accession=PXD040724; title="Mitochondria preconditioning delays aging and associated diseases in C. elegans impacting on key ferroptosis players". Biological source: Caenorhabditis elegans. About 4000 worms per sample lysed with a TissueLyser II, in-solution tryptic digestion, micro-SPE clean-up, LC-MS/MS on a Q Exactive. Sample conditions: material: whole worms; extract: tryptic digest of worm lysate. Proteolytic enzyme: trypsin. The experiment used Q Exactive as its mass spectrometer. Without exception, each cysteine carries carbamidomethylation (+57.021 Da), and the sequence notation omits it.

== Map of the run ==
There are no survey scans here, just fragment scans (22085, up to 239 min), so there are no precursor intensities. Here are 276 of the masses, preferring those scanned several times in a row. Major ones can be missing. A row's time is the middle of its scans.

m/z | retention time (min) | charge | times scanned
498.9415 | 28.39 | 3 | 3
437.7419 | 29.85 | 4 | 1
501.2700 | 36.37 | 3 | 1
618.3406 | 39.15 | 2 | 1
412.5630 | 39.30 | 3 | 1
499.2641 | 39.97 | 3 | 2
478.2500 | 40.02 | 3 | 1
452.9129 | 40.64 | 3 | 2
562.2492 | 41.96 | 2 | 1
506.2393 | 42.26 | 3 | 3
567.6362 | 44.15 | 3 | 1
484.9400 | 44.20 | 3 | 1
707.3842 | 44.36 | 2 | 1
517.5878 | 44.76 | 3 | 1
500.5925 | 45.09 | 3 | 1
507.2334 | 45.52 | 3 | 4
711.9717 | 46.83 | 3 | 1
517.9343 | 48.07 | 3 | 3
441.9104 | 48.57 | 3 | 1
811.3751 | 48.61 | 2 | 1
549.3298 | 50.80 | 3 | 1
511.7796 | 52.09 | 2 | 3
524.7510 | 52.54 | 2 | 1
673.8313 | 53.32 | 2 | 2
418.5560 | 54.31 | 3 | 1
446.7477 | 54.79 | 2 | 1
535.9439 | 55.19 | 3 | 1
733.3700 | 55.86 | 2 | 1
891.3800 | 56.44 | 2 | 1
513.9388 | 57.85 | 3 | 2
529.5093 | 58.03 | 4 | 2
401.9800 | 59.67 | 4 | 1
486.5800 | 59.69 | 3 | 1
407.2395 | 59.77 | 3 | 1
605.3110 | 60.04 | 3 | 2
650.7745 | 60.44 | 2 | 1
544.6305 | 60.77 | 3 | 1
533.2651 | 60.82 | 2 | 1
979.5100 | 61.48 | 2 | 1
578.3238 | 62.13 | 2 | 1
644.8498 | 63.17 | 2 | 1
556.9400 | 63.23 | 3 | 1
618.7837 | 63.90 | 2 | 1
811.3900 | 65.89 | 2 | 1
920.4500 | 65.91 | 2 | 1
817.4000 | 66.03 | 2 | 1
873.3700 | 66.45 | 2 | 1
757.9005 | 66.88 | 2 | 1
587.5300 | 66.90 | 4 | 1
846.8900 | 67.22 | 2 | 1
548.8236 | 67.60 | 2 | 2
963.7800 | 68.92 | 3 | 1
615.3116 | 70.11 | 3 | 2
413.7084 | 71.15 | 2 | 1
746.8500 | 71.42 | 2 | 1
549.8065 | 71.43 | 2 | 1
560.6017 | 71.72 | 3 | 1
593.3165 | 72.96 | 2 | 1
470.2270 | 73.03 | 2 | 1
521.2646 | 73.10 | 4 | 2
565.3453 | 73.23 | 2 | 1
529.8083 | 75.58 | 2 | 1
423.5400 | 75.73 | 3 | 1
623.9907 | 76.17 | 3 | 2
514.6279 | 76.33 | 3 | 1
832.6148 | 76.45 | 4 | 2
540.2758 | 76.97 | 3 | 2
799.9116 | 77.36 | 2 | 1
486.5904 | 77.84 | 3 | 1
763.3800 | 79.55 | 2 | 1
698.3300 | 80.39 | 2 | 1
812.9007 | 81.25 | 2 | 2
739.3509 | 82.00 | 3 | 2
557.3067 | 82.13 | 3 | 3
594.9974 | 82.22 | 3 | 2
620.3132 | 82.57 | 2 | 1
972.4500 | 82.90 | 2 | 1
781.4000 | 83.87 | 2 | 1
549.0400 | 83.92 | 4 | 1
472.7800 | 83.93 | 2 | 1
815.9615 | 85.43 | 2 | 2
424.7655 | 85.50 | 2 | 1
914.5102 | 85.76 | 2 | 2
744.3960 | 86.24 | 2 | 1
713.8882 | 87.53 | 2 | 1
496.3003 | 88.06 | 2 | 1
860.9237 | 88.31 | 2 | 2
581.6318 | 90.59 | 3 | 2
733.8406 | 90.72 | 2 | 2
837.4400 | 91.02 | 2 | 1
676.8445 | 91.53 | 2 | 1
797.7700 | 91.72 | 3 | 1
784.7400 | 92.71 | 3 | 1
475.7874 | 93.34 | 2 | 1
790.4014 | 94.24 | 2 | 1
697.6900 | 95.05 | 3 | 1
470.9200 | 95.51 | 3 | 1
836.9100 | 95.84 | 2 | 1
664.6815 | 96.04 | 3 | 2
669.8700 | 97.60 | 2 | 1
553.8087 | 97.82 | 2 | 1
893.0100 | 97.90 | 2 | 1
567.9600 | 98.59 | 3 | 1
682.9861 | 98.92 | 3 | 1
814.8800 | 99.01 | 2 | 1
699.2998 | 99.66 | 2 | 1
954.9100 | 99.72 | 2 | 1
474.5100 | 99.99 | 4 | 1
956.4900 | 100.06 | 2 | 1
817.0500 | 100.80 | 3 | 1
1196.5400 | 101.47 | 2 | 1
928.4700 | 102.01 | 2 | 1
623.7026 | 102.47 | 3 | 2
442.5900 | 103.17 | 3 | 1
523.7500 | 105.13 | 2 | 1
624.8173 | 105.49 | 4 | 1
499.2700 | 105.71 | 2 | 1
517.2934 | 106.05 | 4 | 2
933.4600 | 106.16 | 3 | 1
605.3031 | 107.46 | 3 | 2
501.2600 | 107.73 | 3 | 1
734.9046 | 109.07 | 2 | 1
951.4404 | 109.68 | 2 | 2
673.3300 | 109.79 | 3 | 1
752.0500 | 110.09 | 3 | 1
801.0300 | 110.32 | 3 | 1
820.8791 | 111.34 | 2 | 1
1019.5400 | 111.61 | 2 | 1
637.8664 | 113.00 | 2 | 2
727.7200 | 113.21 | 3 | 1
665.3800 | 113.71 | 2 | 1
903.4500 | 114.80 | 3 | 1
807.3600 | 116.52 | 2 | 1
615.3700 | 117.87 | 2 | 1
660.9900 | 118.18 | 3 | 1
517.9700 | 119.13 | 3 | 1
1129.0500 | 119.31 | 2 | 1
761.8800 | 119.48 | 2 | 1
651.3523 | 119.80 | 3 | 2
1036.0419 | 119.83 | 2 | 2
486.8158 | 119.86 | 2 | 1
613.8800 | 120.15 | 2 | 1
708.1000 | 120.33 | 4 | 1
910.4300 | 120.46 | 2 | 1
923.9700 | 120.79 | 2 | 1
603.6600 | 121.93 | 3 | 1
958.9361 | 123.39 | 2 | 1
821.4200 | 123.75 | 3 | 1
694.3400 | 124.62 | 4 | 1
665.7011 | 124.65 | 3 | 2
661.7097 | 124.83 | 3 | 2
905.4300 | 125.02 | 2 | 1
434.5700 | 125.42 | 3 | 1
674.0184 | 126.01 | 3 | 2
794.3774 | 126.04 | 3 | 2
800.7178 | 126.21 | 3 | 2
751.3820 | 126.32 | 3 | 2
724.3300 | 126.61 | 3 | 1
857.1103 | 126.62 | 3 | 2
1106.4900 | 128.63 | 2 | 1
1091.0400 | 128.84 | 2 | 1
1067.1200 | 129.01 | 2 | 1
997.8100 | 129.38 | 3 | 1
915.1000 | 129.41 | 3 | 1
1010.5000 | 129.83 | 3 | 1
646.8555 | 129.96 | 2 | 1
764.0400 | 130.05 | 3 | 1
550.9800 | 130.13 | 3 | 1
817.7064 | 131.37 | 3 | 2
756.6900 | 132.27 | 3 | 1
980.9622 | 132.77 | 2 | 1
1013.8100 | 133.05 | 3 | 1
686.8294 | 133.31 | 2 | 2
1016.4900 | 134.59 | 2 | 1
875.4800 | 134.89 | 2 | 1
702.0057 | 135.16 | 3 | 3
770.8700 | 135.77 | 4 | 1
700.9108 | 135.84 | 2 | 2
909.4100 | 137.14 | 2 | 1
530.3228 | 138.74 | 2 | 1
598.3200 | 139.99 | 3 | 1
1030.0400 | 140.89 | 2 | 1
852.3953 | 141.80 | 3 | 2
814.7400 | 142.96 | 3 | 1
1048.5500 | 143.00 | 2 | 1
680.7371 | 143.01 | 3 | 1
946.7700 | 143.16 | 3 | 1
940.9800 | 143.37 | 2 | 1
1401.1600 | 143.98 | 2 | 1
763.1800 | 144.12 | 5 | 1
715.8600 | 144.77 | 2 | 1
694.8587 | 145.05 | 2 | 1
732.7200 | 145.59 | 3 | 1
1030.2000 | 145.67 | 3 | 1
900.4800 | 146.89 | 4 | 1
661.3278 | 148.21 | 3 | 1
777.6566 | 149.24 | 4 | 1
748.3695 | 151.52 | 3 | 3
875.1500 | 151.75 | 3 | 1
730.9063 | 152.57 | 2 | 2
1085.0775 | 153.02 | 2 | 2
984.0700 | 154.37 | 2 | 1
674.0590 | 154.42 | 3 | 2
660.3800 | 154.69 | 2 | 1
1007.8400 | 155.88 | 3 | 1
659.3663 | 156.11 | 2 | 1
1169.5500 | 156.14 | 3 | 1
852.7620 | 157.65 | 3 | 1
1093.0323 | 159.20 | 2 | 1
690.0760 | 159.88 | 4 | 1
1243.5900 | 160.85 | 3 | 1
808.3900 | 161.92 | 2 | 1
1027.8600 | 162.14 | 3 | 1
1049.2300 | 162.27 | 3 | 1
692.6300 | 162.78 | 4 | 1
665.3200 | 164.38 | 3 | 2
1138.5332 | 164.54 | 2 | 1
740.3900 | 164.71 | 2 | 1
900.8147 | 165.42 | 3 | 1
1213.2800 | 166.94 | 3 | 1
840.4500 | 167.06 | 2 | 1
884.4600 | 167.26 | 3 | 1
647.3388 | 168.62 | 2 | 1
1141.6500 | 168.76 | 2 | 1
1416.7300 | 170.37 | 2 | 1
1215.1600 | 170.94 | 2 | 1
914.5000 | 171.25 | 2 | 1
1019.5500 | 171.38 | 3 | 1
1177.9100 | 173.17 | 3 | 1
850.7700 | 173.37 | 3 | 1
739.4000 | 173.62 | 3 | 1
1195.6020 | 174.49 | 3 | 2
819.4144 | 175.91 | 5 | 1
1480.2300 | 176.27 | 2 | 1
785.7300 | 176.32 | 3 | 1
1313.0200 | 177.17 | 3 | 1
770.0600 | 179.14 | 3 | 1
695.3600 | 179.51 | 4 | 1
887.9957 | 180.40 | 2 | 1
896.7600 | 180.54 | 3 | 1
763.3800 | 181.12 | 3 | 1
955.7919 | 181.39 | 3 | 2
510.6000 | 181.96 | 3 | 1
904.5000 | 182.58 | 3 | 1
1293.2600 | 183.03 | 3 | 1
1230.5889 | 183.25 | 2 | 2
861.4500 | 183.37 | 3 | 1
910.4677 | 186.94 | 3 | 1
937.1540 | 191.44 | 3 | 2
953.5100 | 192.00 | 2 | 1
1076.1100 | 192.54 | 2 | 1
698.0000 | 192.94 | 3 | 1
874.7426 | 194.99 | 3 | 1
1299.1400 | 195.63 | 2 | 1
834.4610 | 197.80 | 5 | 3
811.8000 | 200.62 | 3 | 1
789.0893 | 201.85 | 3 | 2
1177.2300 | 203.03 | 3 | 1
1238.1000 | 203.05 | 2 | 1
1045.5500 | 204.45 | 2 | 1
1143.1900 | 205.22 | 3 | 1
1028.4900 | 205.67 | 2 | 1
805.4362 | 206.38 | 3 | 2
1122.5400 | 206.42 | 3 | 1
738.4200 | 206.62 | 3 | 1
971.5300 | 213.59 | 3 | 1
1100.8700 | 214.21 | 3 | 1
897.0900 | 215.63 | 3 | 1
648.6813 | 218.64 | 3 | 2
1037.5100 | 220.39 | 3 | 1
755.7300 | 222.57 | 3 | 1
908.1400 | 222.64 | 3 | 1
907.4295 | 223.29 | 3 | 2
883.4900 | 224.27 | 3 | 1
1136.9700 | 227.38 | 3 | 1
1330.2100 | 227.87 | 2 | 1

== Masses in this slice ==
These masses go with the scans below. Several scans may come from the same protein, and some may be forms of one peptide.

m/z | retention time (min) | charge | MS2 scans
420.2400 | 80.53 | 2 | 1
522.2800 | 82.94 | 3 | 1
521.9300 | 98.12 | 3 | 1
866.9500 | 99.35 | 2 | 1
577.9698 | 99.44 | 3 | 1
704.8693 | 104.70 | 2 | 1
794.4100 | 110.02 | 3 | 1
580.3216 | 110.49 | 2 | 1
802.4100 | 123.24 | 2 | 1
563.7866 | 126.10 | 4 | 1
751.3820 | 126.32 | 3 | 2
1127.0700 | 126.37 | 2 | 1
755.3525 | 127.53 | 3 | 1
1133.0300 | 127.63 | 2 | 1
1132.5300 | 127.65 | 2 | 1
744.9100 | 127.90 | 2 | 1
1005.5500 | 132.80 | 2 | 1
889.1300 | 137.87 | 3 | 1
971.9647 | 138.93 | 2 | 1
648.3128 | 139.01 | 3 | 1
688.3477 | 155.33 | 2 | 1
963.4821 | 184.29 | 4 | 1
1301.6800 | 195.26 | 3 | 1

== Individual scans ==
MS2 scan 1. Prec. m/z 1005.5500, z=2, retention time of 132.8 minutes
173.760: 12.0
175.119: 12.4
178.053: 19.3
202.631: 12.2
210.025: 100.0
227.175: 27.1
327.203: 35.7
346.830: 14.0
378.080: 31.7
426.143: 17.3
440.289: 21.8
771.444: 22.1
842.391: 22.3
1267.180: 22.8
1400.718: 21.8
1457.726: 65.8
Peak assignments: 175.12 y1 | 227.18 b2 | 327.20 LAAA internal | 440.29 b5 | 771.44 y7 | 1400.72 y13 | 1457.73 y14
Shortlist:
#1 LLAAAIGADDIQSGLLNQAR | high

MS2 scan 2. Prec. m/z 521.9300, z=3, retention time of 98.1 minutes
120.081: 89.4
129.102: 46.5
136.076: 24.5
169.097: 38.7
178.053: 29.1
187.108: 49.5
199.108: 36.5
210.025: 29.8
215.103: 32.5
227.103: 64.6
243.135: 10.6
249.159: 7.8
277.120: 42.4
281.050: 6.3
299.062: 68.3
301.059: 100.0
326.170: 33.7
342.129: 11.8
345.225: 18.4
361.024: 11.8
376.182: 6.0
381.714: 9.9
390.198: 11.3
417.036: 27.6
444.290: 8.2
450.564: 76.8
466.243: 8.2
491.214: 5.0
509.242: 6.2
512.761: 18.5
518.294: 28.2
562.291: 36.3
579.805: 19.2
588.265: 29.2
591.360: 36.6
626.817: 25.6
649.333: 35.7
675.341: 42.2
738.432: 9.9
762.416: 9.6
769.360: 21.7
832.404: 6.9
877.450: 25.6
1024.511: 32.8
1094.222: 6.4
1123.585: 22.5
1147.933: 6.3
Peak assignments: 120.08 imm(F) | 129.10 y1-H2O | 187.11 a2 | 215.10 b2 | 326.17 PEV internal | 342.13 DPE internal | 381.71 y6++ | 390.20 y3 | 450.56 y11+++ | 491.21 EVFD internal | 512.76 y8++ | 518.29 y4 | 562.29 y9++ | 588.27 PEVFD internal | 626.82 y10++ | 649.33 y5 | 675.34 y11++ | 762.42 y6 | 877.45 y7 | 1024.51 y8 | 1123.59 y9
Shortlist:
#1 VDPEVFDIMKNEK | very high

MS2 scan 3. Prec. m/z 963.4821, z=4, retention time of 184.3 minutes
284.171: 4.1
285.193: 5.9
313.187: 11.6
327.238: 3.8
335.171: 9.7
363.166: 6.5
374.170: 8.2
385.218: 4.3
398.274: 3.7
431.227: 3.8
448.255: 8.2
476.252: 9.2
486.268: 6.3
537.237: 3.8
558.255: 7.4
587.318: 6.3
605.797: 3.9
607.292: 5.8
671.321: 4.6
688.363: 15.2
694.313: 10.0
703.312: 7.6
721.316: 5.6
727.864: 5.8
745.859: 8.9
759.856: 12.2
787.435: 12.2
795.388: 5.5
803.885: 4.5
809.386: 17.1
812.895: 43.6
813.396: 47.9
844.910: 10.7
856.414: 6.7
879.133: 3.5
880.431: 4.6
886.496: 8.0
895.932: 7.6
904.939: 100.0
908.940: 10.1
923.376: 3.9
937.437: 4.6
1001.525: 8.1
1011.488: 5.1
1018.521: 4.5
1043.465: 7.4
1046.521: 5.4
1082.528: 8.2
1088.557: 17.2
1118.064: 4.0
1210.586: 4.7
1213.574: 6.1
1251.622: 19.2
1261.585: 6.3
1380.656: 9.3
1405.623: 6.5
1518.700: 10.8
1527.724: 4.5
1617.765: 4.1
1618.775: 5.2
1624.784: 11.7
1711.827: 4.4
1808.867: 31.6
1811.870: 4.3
Peak assignments: 284.17 y2 | 313.19 AAGL internal | 335.17 a4 | 363.17 b4 | 374.17 PFE internal | 385.22 y3 | 448.26 a5 | 476.25 b5 | 486.27 y4 | 537.24 PFEY internal | 558.26 PSPFE internal | 587.32 y5 | 607.29 b6 | 688.36 y6 | 694.31 b7 | 703.31 b14++ | 721.32 PSPFEY internal | 759.86 b15++ | 787.44 y7 | 803.89 y14-H2O++ | 809.39 b16++ | 812.90 y14++ | 813.40 y14++ isotope | 844.91 b17++ | 856.41 y15++ | 880.43 b18++ | 886.50 y8 | 895.93 y16-H2O++ | 904.94 y16++ | 908.94 b19++ | 1001.53 y9 | 1046.52 y19++ | 1088.56 y10 | 1251.62 y11 | 1261.59 b12 | 1380.66 y12 | 1405.62 b14 | 1518.70 b15 | 1527.72 y13 | 1617.77 b16 | 1618.78 b16 isotope | 1624.78 y14 | 1711.83 y15 | 1808.87 y16
Shortlist:
#1 AGAYLMSDMAHISGLVAAGLIPSPFEYSDVVTTTTHK | very high

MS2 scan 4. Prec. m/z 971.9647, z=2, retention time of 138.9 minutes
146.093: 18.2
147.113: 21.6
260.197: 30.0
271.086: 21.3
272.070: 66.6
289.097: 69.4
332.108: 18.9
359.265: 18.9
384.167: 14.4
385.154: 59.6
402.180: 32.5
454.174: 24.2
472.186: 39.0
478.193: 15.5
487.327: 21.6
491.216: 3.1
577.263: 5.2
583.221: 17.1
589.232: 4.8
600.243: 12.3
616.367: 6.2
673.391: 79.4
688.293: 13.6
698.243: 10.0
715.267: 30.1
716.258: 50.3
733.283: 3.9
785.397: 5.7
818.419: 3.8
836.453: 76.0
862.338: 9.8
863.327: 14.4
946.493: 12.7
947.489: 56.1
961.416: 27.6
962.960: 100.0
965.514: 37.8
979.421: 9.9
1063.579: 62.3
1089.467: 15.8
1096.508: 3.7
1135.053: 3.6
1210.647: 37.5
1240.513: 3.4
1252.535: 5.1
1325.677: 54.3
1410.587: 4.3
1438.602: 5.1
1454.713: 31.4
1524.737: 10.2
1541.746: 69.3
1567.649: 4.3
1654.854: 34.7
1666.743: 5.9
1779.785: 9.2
Peak assignments: 147.11 y1 | 260.20 y2 | 271.09 b2-H2O | 272.07 b2-NH3 | 289.10 b2 | 332.11 SED internal | 359.27 y3 | 384.17 b3-H2O | 385.15 b3-NH3 | 402.18 b3 | 472.19 b4-NH3 | 478.19 QYGE internal | 487.33 y4 | 491.22 EDFV internal | 600.24 b5-H2O | 616.37 y5 | 673.39 y6 | 715.27 b6-H2O | 716.26 b6-NH3 | 733.28 b6 | 836.45 y7 | 862.34 b7-H2O | 863.33 b7-NH3 | 946.49 y8-H2O | 947.49 y8-NH3 | 961.42 b8-H2O | 962.96 precursor-H2O++ | 979.42 b8 | 1063.58 y9 | 1089.47 b9-H2O | 1210.65 y10 | 1252.54 b10-H2O | 1325.68 y11 | 1438.60 b12-H2O | 1454.71 y12 | 1524.74 y13-NH3 | 1541.75 y13 | 1567.65 b13-NH3 | 1779.79 b15-NH3
Shortlist:
#1 QCLSEDFVQYGEQVLK | very high

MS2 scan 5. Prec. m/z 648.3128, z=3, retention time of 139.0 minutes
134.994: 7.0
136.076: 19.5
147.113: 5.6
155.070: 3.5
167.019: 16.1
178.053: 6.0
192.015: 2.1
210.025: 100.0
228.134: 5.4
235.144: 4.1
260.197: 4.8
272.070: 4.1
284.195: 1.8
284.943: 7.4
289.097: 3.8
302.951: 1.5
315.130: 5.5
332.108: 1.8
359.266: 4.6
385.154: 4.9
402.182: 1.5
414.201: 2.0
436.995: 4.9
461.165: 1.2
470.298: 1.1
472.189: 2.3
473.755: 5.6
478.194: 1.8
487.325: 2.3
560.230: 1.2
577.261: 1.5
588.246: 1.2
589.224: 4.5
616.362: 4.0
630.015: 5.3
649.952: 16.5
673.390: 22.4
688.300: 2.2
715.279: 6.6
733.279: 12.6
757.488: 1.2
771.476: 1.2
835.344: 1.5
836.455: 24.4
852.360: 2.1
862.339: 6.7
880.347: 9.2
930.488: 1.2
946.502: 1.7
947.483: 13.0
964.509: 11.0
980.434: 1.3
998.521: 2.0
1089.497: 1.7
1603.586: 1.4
Same neutral mass as scan 4, in a different charge state and at about the same time. The peaks in common include that scan's b6, y1, y2, y3, y4, y5, y6 and y7.
Peak assignments: 136.08 imm(Y) | 147.11 y1 | 228.13 VQ internal | 260.20 y2 | 272.07 b2-NH3 | 289.10 b2 | 315.13 GEQ internal | 332.11 SED internal | 359.27 y3 | 385.15 b3-NH3 | 402.18 b3 | 414.20 GEQV internal | 470.30 y4-NH3 | 472.19 b4-NH3 | 473.76 y8-H2O++ | 478.19 QYGE internal | 487.33 y4 | 616.36 y5 | 673.39 y6 | 715.28 b6-H2O | 733.28 b6 | 836.46 y7 | 852.36 a7 | 862.34 b7-H2O | 880.35 b7 | 946.50 y8-H2O | 947.48 y8-NH3 | 964.51 y8
Shortlist:
#1 QCLSEDFVQYGEQVLK | very high

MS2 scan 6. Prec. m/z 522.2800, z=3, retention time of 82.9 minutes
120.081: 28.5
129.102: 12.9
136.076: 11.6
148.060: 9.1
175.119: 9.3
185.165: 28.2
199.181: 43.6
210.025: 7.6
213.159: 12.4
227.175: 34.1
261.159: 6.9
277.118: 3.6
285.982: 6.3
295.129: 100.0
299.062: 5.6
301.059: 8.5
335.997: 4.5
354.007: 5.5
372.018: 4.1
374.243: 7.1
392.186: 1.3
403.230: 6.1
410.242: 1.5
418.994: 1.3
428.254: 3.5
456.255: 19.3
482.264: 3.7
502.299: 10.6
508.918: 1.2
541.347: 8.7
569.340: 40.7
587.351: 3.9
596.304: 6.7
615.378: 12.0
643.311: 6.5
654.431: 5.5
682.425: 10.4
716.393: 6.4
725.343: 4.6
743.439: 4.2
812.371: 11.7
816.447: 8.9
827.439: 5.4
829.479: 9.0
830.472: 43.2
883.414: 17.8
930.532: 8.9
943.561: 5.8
Peak assignments: 120.08 imm(F) | 129.10 y1-H2O | 456.26 b4 | 482.26 y4 | 541.35 a5 | 569.34 b5 | 596.30 y5 | 654.43 a6 | 682.43 b6 | 725.34 y6 | 812.37 y7 | 883.41 y8
Shortlist:
#1 RGLELIASENFTSK | very high

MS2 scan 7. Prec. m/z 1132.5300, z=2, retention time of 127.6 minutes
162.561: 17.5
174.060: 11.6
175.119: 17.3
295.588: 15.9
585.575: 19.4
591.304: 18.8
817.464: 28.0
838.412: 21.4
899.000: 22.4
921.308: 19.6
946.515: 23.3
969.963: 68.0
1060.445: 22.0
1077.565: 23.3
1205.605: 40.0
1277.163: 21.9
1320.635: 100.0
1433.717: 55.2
Peak assignments: 175.12 y1 | 591.30 y4 | 817.46 y6 | 946.52 y7 | 1077.57 y8 | 1205.61 y9 | 1320.64 y10 | 1433.72 y11
Shortlist:
#1 YYGGNEFIDQMELLCQKR | high

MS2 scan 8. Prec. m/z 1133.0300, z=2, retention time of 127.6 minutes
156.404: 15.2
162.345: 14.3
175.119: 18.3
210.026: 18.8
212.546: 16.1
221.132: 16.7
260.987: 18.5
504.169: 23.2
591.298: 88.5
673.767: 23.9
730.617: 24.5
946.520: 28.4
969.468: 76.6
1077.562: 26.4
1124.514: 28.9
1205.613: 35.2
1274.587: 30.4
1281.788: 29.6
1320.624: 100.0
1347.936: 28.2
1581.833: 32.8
Peak assignments: 175.12 y1 | 591.30 y4 | 946.52 y7 | 969.47 y16++ | 1077.56 y8 | 1205.61 y9 | 1320.62 y10
Shortlist:
#1 YYGGNEFIDQMELLCQKR picked at isotope +1 | high

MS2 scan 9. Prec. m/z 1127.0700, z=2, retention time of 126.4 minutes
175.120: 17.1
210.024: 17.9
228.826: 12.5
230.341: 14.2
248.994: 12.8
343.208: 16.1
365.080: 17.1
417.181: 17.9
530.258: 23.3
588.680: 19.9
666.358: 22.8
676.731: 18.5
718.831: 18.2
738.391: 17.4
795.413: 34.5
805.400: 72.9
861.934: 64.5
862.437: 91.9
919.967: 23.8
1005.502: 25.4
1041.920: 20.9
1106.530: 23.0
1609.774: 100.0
Peak assignments: 175.12 y1 | 343.21 y3 | 417.18 MGLD internal | 530.26 b5 | 738.39 y6 | 795.41 y7 | 805.40 y15++ | 861.93 y16++ | 862.44 y16++ isotope | 1106.53 b11 | 1609.77 y15
Shortlist:
#1 IMGLDLPDGGHLTHGFFTPAR picked at isotope +1 | high

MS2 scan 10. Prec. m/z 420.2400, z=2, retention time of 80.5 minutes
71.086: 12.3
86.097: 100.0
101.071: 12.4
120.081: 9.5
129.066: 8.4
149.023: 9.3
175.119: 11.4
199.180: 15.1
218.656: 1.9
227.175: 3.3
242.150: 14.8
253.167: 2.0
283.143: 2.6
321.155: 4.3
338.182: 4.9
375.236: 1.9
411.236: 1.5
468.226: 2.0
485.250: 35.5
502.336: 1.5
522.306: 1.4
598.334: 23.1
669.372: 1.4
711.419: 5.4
Peak assignments: 86.10 imm(L/I) | 101.07 a2 | 120.08 imm(F) | 129.07 b2 | 175.12 y1 | 199.18 LI-CO internal | 227.18 LI internal | 242.15 b3 | 321.16 y2-NH3 | 338.18 y2 | 411.24 precursor-H2O++ | 468.23 y3-NH3 | 485.25 y3 | 598.33 y4 | 711.42 y5
Shortlist:
#1 GALIFYR | very high

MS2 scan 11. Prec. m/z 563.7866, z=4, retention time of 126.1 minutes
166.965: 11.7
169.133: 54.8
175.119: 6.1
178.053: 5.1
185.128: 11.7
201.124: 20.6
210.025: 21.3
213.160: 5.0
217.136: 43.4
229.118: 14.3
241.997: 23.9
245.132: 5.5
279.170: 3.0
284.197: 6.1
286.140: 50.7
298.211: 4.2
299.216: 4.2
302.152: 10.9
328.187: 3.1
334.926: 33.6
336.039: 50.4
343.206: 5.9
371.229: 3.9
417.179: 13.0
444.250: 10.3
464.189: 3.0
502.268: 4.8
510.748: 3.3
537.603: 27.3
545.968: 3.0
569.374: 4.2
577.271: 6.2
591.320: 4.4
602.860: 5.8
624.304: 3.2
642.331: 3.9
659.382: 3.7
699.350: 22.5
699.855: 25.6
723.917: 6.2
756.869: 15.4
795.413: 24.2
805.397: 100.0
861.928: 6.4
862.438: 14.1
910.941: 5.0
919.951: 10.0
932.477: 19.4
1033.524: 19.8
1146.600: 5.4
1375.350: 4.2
Peak assignments: 175.12 y1 | 217.14 a2 | 245.13 b2 | 286.14 GLD internal | 302.15 b3 | 343.21 y3 | 417.18 MGLD internal | 444.25 y4 | 464.19 PDGGH internal | 577.27 PDGGHL internal | 591.32 y5 | 642.33 y11++ | 699.35 y13++ | 699.86 y13++ isotope | 756.87 y14++ | 795.41 y7 | 805.40 y15++ | 861.93 y16++ | 910.94 y17-NH3++ | 932.48 y8 | 1033.52 y9 | 1146.60 y10
Shortlist:
#1 IMGLDLPDGGHLTHGFFTPAR | very high

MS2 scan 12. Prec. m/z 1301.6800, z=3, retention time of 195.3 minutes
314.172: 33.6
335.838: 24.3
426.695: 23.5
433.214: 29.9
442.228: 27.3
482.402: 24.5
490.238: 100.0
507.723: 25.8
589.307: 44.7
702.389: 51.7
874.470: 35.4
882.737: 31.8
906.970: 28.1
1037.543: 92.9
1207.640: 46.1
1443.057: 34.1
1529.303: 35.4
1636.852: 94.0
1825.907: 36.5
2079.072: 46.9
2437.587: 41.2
Peak assignments: 314.17 b3 | 433.21 y4 | 442.23 PLSGS internal | 490.24 y5 | 589.31 y6 | 702.39 y7 | 874.47 y9 | 1037.54 y10 | 1207.64 y12 | 1529.30 y30++ | 1636.85 y16
Shortlist:
#1 ALEVFGLDPAKWGVNVQPLSGSPANFAVYTAIVGSNGR picked at isotope +1 | high

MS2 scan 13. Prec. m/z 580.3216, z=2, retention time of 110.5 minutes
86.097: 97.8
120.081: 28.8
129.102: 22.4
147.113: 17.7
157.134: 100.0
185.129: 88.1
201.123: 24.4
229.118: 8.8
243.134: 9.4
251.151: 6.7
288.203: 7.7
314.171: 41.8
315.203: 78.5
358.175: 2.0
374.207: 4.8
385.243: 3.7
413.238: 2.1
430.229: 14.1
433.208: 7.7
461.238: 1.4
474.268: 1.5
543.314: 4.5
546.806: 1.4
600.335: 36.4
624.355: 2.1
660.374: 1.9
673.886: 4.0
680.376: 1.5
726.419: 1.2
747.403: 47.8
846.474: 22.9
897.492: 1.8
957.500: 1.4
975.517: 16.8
Peak assignments: 86.10 imm(L/I) | 120.08 imm(F) | 129.10 y1-H2O | 147.11 y1 | 157.13 a2 | 185.13 b2 | 201.12 y2-NH3 | 229.12 EV internal | 243.13 LE internal | 314.17 b3 | 315.20 y3 | 374.21 y7++ | 385.24 a4 | 413.24 b4 | 430.23 y4 | 433.21 EVFG internal | 543.31 y5 | 600.34 y6 | 747.40 y7 | 846.47 y8 | 957.50 y9-H2O | 975.52 y9
Shortlist:
#1 ALEVFGLDPAK | very high

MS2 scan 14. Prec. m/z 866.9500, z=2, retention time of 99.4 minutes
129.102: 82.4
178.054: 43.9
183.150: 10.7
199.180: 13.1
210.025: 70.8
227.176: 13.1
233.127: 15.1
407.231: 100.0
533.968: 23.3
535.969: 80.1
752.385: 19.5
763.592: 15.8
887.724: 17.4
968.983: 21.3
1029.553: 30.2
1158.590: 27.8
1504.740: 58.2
Peak assignments: 129.10 y1-H2O | 407.23 y3 | 1029.55 y8 | 1158.59 y9 | 1504.74 y13
Shortlist:
#1 KVSATSEFFQSLPYK picked at isotope +1 | high

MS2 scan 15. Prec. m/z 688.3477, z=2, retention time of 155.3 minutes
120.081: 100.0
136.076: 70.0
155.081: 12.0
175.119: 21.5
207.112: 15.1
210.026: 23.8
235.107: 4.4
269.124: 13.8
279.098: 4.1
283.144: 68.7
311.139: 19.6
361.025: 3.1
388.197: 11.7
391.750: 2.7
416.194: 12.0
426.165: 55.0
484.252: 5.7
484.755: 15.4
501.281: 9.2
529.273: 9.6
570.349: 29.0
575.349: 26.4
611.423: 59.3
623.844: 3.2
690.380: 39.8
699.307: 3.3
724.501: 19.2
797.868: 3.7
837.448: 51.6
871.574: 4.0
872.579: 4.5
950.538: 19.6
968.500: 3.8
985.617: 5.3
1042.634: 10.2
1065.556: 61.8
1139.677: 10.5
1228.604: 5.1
Peak assignments: 120.08 imm(F) | 136.08 imm(Y) | 175.12 y1 | 279.10 YD internal | 283.14 a2 | 311.14 b2 | 426.17 b3 | 575.35 y5 | 690.38 y6 | 837.45 y7 | 950.54 y8 | 1065.56 y9
Shortlist:
#1 FYDLFDSSLLR | very high

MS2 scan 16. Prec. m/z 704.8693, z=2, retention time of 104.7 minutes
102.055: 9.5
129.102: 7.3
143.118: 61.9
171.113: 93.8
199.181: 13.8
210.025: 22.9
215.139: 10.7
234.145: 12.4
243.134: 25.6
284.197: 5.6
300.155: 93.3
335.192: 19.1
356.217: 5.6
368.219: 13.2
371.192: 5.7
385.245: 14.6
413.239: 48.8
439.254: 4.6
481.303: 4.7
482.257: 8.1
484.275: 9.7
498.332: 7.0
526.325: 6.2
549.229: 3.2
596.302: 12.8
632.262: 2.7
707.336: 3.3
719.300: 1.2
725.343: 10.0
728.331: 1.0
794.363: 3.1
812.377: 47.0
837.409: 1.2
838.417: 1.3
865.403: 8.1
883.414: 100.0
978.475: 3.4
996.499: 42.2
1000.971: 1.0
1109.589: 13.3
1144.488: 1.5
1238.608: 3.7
Compared with scan 6, the neutral mass is about 156.09 Da lighter. The peaks in common include scan 6's y4, y5, y6, y7 and y8. Shifted by that mass: that scan's b4 to 300.16 (b3 here), b5 to 413.24 (b4 here), b6 to 526.33 (b5 here).
Peak assignments: 102.06 imm(E) | 129.10 y1-H2O | 143.12 a2 | 171.11 b2 | 215.14 LE-CO internal | 234.15 y2 | 243.13 LE internal | 300.16 b3 | 335.19 y3 | 356.22 LEL internal | 385.25 a4 | 413.24 b4 | 482.26 y4 | 498.33 a5 | 526.33 b5 | 596.30 y5 | 707.34 y6-H2O | 725.34 y6 | 794.36 y7-H2O | 812.38 y7 | 865.40 y8-H2O | 883.41 y8 | 996.50 y9 | 1109.59 y10
Shortlist:
#1 GLELIASENFTSK | very high

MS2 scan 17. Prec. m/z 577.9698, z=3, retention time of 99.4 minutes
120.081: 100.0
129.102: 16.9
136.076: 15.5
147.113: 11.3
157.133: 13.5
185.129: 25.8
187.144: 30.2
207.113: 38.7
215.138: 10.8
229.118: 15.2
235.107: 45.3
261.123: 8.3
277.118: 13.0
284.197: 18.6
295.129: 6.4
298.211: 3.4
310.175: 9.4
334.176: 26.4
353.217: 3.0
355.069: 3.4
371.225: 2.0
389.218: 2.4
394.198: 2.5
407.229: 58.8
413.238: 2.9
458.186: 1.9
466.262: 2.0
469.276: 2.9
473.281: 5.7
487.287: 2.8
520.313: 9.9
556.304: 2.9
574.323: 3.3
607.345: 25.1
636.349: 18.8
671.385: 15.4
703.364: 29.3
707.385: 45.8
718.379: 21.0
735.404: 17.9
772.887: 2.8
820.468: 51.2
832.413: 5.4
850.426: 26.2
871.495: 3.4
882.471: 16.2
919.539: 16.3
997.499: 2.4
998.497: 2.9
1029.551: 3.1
Peak assignments: 120.08 imm(F) | 129.10 y1-H2O | 136.08 imm(Y) | 147.11 y1 | 261.12 PY internal | 277.12 EF internal | 310.18 y2 | 389.22 y3-H2O | 407.23 y3 | 469.28 b5-H2O | 487.29 b5 | 520.31 y4 | 556.30 b6-H2O | 574.32 b6 | 607.35 y5 | 703.36 b7 | 718.38 y6-NH3 | 735.40 y6 | 832.41 b8-H2O | 850.43 b8 | 882.47 y7 | 997.50 b9 | 998.50 b9 isotope
Shortlist:
#1 KVSATSEFFQSLPYK | very high

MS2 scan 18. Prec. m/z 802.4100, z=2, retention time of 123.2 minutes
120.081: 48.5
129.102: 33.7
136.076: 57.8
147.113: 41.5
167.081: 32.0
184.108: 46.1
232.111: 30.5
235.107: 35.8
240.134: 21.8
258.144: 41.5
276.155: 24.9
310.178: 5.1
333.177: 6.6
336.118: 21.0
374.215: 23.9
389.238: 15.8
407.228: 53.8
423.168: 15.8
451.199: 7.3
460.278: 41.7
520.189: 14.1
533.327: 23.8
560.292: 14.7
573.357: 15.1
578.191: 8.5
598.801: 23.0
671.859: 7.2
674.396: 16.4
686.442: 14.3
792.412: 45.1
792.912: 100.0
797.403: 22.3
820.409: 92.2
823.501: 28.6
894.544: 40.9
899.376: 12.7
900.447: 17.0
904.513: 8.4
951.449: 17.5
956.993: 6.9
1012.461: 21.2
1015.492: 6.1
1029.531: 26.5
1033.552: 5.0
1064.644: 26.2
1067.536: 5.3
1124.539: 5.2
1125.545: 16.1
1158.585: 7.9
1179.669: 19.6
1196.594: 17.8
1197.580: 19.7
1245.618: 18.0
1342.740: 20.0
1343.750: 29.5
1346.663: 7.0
Against scan 17, the neutral mass is about 128.08 Da lighter. The peaks in common include scan 17's y1, y2 and y3.
Peak assignments: 120.08 imm(F) | 129.10 y1-H2O | 136.08 imm(Y) | 147.11 y1 | 240.13 b3-H2O | 258.14 b3 | 310.18 y2 | 407.23 y3 | 1029.53 y8 | 1158.59 y9 | 1197.58 b11 | 1245.62 y10 | 1346.66 y11
Shortlist:
#1 VSATSEFFQSLPYK | high
Probably co-isolated: QMYDGIAHLIALEK, charge 2, m/z 801.42; its peaks: 276.16 y2 | 389.24 y3 | 423.17 b3 | 460.28 y4 | 573.36 y5 | 686.44 y6 | 823.50 y7 | 894.54 y8 | 1064.64 y10 | 1179.67 y11 | 1342.74 y12

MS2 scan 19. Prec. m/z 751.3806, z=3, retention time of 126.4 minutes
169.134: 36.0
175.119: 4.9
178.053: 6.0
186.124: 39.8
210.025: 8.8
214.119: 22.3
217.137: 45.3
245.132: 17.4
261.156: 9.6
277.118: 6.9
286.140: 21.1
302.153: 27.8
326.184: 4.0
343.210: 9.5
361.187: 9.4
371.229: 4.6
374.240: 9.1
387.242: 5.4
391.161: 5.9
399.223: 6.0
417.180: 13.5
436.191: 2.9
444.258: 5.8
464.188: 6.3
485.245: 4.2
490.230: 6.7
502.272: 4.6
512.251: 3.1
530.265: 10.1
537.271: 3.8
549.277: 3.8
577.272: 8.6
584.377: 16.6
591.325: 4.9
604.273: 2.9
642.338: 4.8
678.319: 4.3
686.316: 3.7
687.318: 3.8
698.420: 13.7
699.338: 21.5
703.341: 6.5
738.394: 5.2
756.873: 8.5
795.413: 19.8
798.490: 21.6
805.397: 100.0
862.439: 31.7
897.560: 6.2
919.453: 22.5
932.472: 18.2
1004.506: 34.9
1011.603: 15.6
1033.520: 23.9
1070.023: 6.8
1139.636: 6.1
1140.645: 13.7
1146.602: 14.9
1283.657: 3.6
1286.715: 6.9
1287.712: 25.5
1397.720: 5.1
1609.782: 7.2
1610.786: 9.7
Same neutral mass as scan 11, in a different charge state and at about the same time. Shared peaks include scan 11's y5, y7, y8, y9, y10, y11++, y14++ and y15++.
Peak assignments: 175.12 y1 | 214.12 y4-NH3++ | 217.14 a2 | 245.13 b2 | 286.14 GLD internal | 302.15 b3 | 326.18 y3-NH3 | 343.21 y3 | 361.19 y6-NH3++ | 399.22 GLDL internal | 417.18 MGLD internal | 444.26 y4 | 464.19 PDGGH internal | 502.27 a5 | 512.25 b5-H2O | 530.27 b5 | 577.27 PDGGHL internal | 591.33 y5 | 642.34 y11++ | 738.39 y6 | 756.87 y14++ | 795.41 y7 | 805.40 y15++ | 919.45 y17++ | 932.47 y8 | 1004.51 y19++ | 1033.52 y9 | 1070.02 y20++ | 1146.60 y10 | 1283.66 y11 | 1397.72 y13 | 1609.78 y15 | 1610.79 y15 isotope
Shortlist:
#1 IMGLDLPDGGHLTHGFFTPAR | very high
Probably co-isolated: NVFENVVNPILNK, charge 2, m/z 750.41; its peaks: 261.16 y2 | 374.24 y3 | 490.23 b4 | 584.38 y5 | 604.27 b5 | 698.42 y6 | 703.34 b6 | 1139.64 y10 | 1286.72 y11

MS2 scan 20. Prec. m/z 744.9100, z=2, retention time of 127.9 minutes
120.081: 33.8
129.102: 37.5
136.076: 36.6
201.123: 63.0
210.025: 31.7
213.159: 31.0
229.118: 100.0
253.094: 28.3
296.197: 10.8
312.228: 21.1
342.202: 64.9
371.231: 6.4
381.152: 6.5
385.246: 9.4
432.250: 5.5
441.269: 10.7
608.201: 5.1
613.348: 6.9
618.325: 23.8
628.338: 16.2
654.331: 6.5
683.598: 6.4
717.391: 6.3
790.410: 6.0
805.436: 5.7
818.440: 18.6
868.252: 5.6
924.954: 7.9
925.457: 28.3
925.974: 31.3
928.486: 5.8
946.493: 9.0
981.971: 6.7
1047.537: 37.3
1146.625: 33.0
Peak assignments: 129.10 y1-H2O | 201.12 a2 | 213.16 IV internal | 229.12 b2 | 342.20 b3 | 432.25 y4 | 441.27 b4 | 618.33 y5 | 717.39 y6 | 818.44 y7 | 928.49 y8-H2O | 946.49 y8 | 1047.54 y9 | 1146.63 y10
Shortlist:
#1 DLIVTQTVWEGVK picked at isotope +1 | very high

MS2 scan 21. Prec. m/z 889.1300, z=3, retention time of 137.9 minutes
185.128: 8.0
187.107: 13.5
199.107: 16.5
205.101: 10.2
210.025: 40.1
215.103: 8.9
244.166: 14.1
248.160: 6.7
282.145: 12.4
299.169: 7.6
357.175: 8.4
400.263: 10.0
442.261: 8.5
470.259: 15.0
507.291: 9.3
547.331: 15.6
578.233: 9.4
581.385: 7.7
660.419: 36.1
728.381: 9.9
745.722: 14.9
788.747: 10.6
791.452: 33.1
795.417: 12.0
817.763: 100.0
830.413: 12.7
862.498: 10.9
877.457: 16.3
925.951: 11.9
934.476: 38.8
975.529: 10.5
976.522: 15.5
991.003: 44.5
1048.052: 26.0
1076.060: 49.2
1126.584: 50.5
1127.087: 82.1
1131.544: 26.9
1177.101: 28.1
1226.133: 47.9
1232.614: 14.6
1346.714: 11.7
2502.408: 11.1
Peak assignments: 187.11 a2 | 199.11 PT internal | 215.10 b2 | 244.17 y2 | 357.18 PTTG internal | 400.26 y3 | 470.26 PTTGL internal | 547.33 y4 | 660.42 y5 | 791.45 y6 | 795.42 y13++ | 862.50 y7 | 925.95 y15-NH3++ | 934.48 y15++ | 976.52 y8 | 991.00 y16++ | 1076.06 y18++ | 1126.58 y19++ | 1127.09 y19++ isotope | 1177.10 y20++ | 1346.71 y11
Shortlist:
#1 VDPTTGLIDYDKLEQNAMLFRPK picked at isotope +1 | very high

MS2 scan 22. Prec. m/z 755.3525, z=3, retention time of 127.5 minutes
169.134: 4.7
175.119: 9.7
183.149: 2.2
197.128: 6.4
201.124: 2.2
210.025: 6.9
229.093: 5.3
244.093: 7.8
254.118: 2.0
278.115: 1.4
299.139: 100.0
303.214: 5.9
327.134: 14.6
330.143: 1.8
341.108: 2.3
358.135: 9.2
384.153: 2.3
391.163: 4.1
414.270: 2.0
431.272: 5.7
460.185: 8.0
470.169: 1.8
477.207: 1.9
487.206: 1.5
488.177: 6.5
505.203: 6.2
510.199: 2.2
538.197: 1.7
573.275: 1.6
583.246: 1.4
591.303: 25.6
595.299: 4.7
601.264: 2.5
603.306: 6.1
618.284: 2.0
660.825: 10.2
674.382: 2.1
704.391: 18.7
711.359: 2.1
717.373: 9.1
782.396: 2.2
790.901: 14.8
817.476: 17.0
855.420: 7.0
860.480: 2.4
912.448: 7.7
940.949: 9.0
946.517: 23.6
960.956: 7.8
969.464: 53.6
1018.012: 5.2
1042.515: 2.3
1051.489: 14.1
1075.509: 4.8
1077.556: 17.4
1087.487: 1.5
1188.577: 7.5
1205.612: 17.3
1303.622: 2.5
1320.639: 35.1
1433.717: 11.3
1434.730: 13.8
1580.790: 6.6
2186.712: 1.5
The same neutral mass as scan 7, in a different charge state and at about the same time. Recurring here: that scan's y1, y4, y6, y7, y8, y9, y10 and y11.
Peak assignments: 175.12 y1 | 229.09 GGN internal | 244.09 NE internal | 278.12 YGG internal | 299.14 a2 | 303.21 y2 | 327.13 b2 | 358.14 GGNE internal | 384.15 b3 | 391.16 NEF internal | 431.27 y3 | 538.20 b5-NH3 | 591.30 y4 | 603.31 y9++ | 660.83 y10++ | 704.39 y5 | 717.37 y11++ | 782.40 y12-NH3++ | 790.90 y12++ | 817.48 y6 | 855.42 y13++ | 912.45 y14++ | 940.95 y15++ | 946.52 y7 | 960.96 y16-NH3++ | 969.46 y16++ | 1077.56 y8 | 1188.58 y9-NH3 | 1205.61 y9 | 1303.62 y10-NH3 | 1320.64 y10 | 1433.72 y11 | 1434.73 y11 isotope | 1580.79 y12
Shortlist:
#1 YYGGNEFIDQMELLCQKR | very high

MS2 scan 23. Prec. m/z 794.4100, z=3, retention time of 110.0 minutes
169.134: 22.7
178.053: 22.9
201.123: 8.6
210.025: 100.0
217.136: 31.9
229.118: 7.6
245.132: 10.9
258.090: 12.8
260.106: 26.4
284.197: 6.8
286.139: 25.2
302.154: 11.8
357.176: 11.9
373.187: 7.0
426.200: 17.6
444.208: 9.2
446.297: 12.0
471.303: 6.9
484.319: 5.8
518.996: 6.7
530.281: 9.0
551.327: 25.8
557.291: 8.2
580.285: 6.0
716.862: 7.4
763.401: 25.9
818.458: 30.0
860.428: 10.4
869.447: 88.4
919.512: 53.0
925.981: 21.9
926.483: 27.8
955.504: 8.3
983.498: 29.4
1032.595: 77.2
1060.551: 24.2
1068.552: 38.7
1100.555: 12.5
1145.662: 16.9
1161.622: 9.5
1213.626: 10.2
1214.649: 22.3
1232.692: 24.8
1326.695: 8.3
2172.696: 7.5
Peak assignments: 217.14 a2 | 245.13 b2 | 286.14 GLD internal | 302.15 b3 | 471.30 y4 | 763.40 y14++ | 860.43 y16-H2O++ | 869.45 y16++ | 925.98 y17++ | 926.48 y17++ isotope | 983.50 y18++ | 1060.55 y9 | 1068.55 y20++ | 1161.62 y10
Shortlist:
#1 IMGLDLPDGGHLTHGFFTPARK picked at isotope +1 | high

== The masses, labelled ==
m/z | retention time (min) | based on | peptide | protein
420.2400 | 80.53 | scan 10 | GALIFYR | mel-32
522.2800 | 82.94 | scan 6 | RGLELIASENFTSK | mel-32
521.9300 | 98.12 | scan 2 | VDPEVFDIMKNEK | mel-32
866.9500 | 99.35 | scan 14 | KVSATSEFFQSLPYK picked at isotope +1 | mel-32
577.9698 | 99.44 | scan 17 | KVSATSEFFQSLPYK | mel-32
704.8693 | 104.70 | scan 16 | GLELIASENFTSK | mel-32
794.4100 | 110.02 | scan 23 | IMGLDLPDGGHLTHGFFTPARK picked at isotope +1 | mel-32
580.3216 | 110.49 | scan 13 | ALEVFGLDPAK | mel-32
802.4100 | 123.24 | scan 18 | VSATSEFFQSLPYK | mel-32
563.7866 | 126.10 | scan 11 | IMGLDLPDGGHLTHGFFTPAR | mel-32
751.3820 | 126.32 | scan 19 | IMGLDLPDGGHLTHGFFTPAR | mel-32
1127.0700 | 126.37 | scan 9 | IMGLDLPDGGHLTHGFFTPAR picked at isotope +1 | mel-32
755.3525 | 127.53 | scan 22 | YYGGNEFIDQMELLCQKR | mel-32
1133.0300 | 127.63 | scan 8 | YYGGNEFIDQMELLCQKR picked at isotope +1 | mel-32
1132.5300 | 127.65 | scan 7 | YYGGNEFIDQMELLCQKR | mel-32
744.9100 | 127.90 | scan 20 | DLIVTQTVWEGVK picked at isotope +1 | dis-3
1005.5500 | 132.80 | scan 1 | LLAAAIGADDIQSGLLNQAR | dis-3
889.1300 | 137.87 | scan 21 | VDPTTGLIDYDKLEQNAMLFRPK picked at isotope +1 | mel-32
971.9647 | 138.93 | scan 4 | QCLSEDFVQYGEQVLK | mel-32
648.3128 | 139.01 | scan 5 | QCLSEDFVQYGEQVLK | mel-32
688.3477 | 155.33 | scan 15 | FYDLFDSSLLR | dis-3
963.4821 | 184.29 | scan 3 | AGAYLMSDMAHISGLVAAGLIPSPFEYSDVVTTTTHK | mel-32
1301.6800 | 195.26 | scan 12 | ALEVFGLDPAKWGVNVQPLSGSPANFAVYTAIVGSNGR picked at isotope +1 | mel-32

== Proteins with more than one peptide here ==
- Scans 1, 15 and 20: 3 peptides of Probable exosome complex exonuclease RRP44 (dis-3, Q17632). These scans cover residues 85-108 and 804-823 of its 961 residues.
- Scans 2, 3, 4, 5, 6, 7, 8, 9, 10, 11, 12, 13, 14, 16, 17, 18, 19, 21, 22 and 23: 14 peptides of Serine hydroxymethyltransferase (mel-32, P50432). These scans cover residues 55-67, 72-85, 108-222, 247-283, 290-296 and 343-358 of its 507 residues.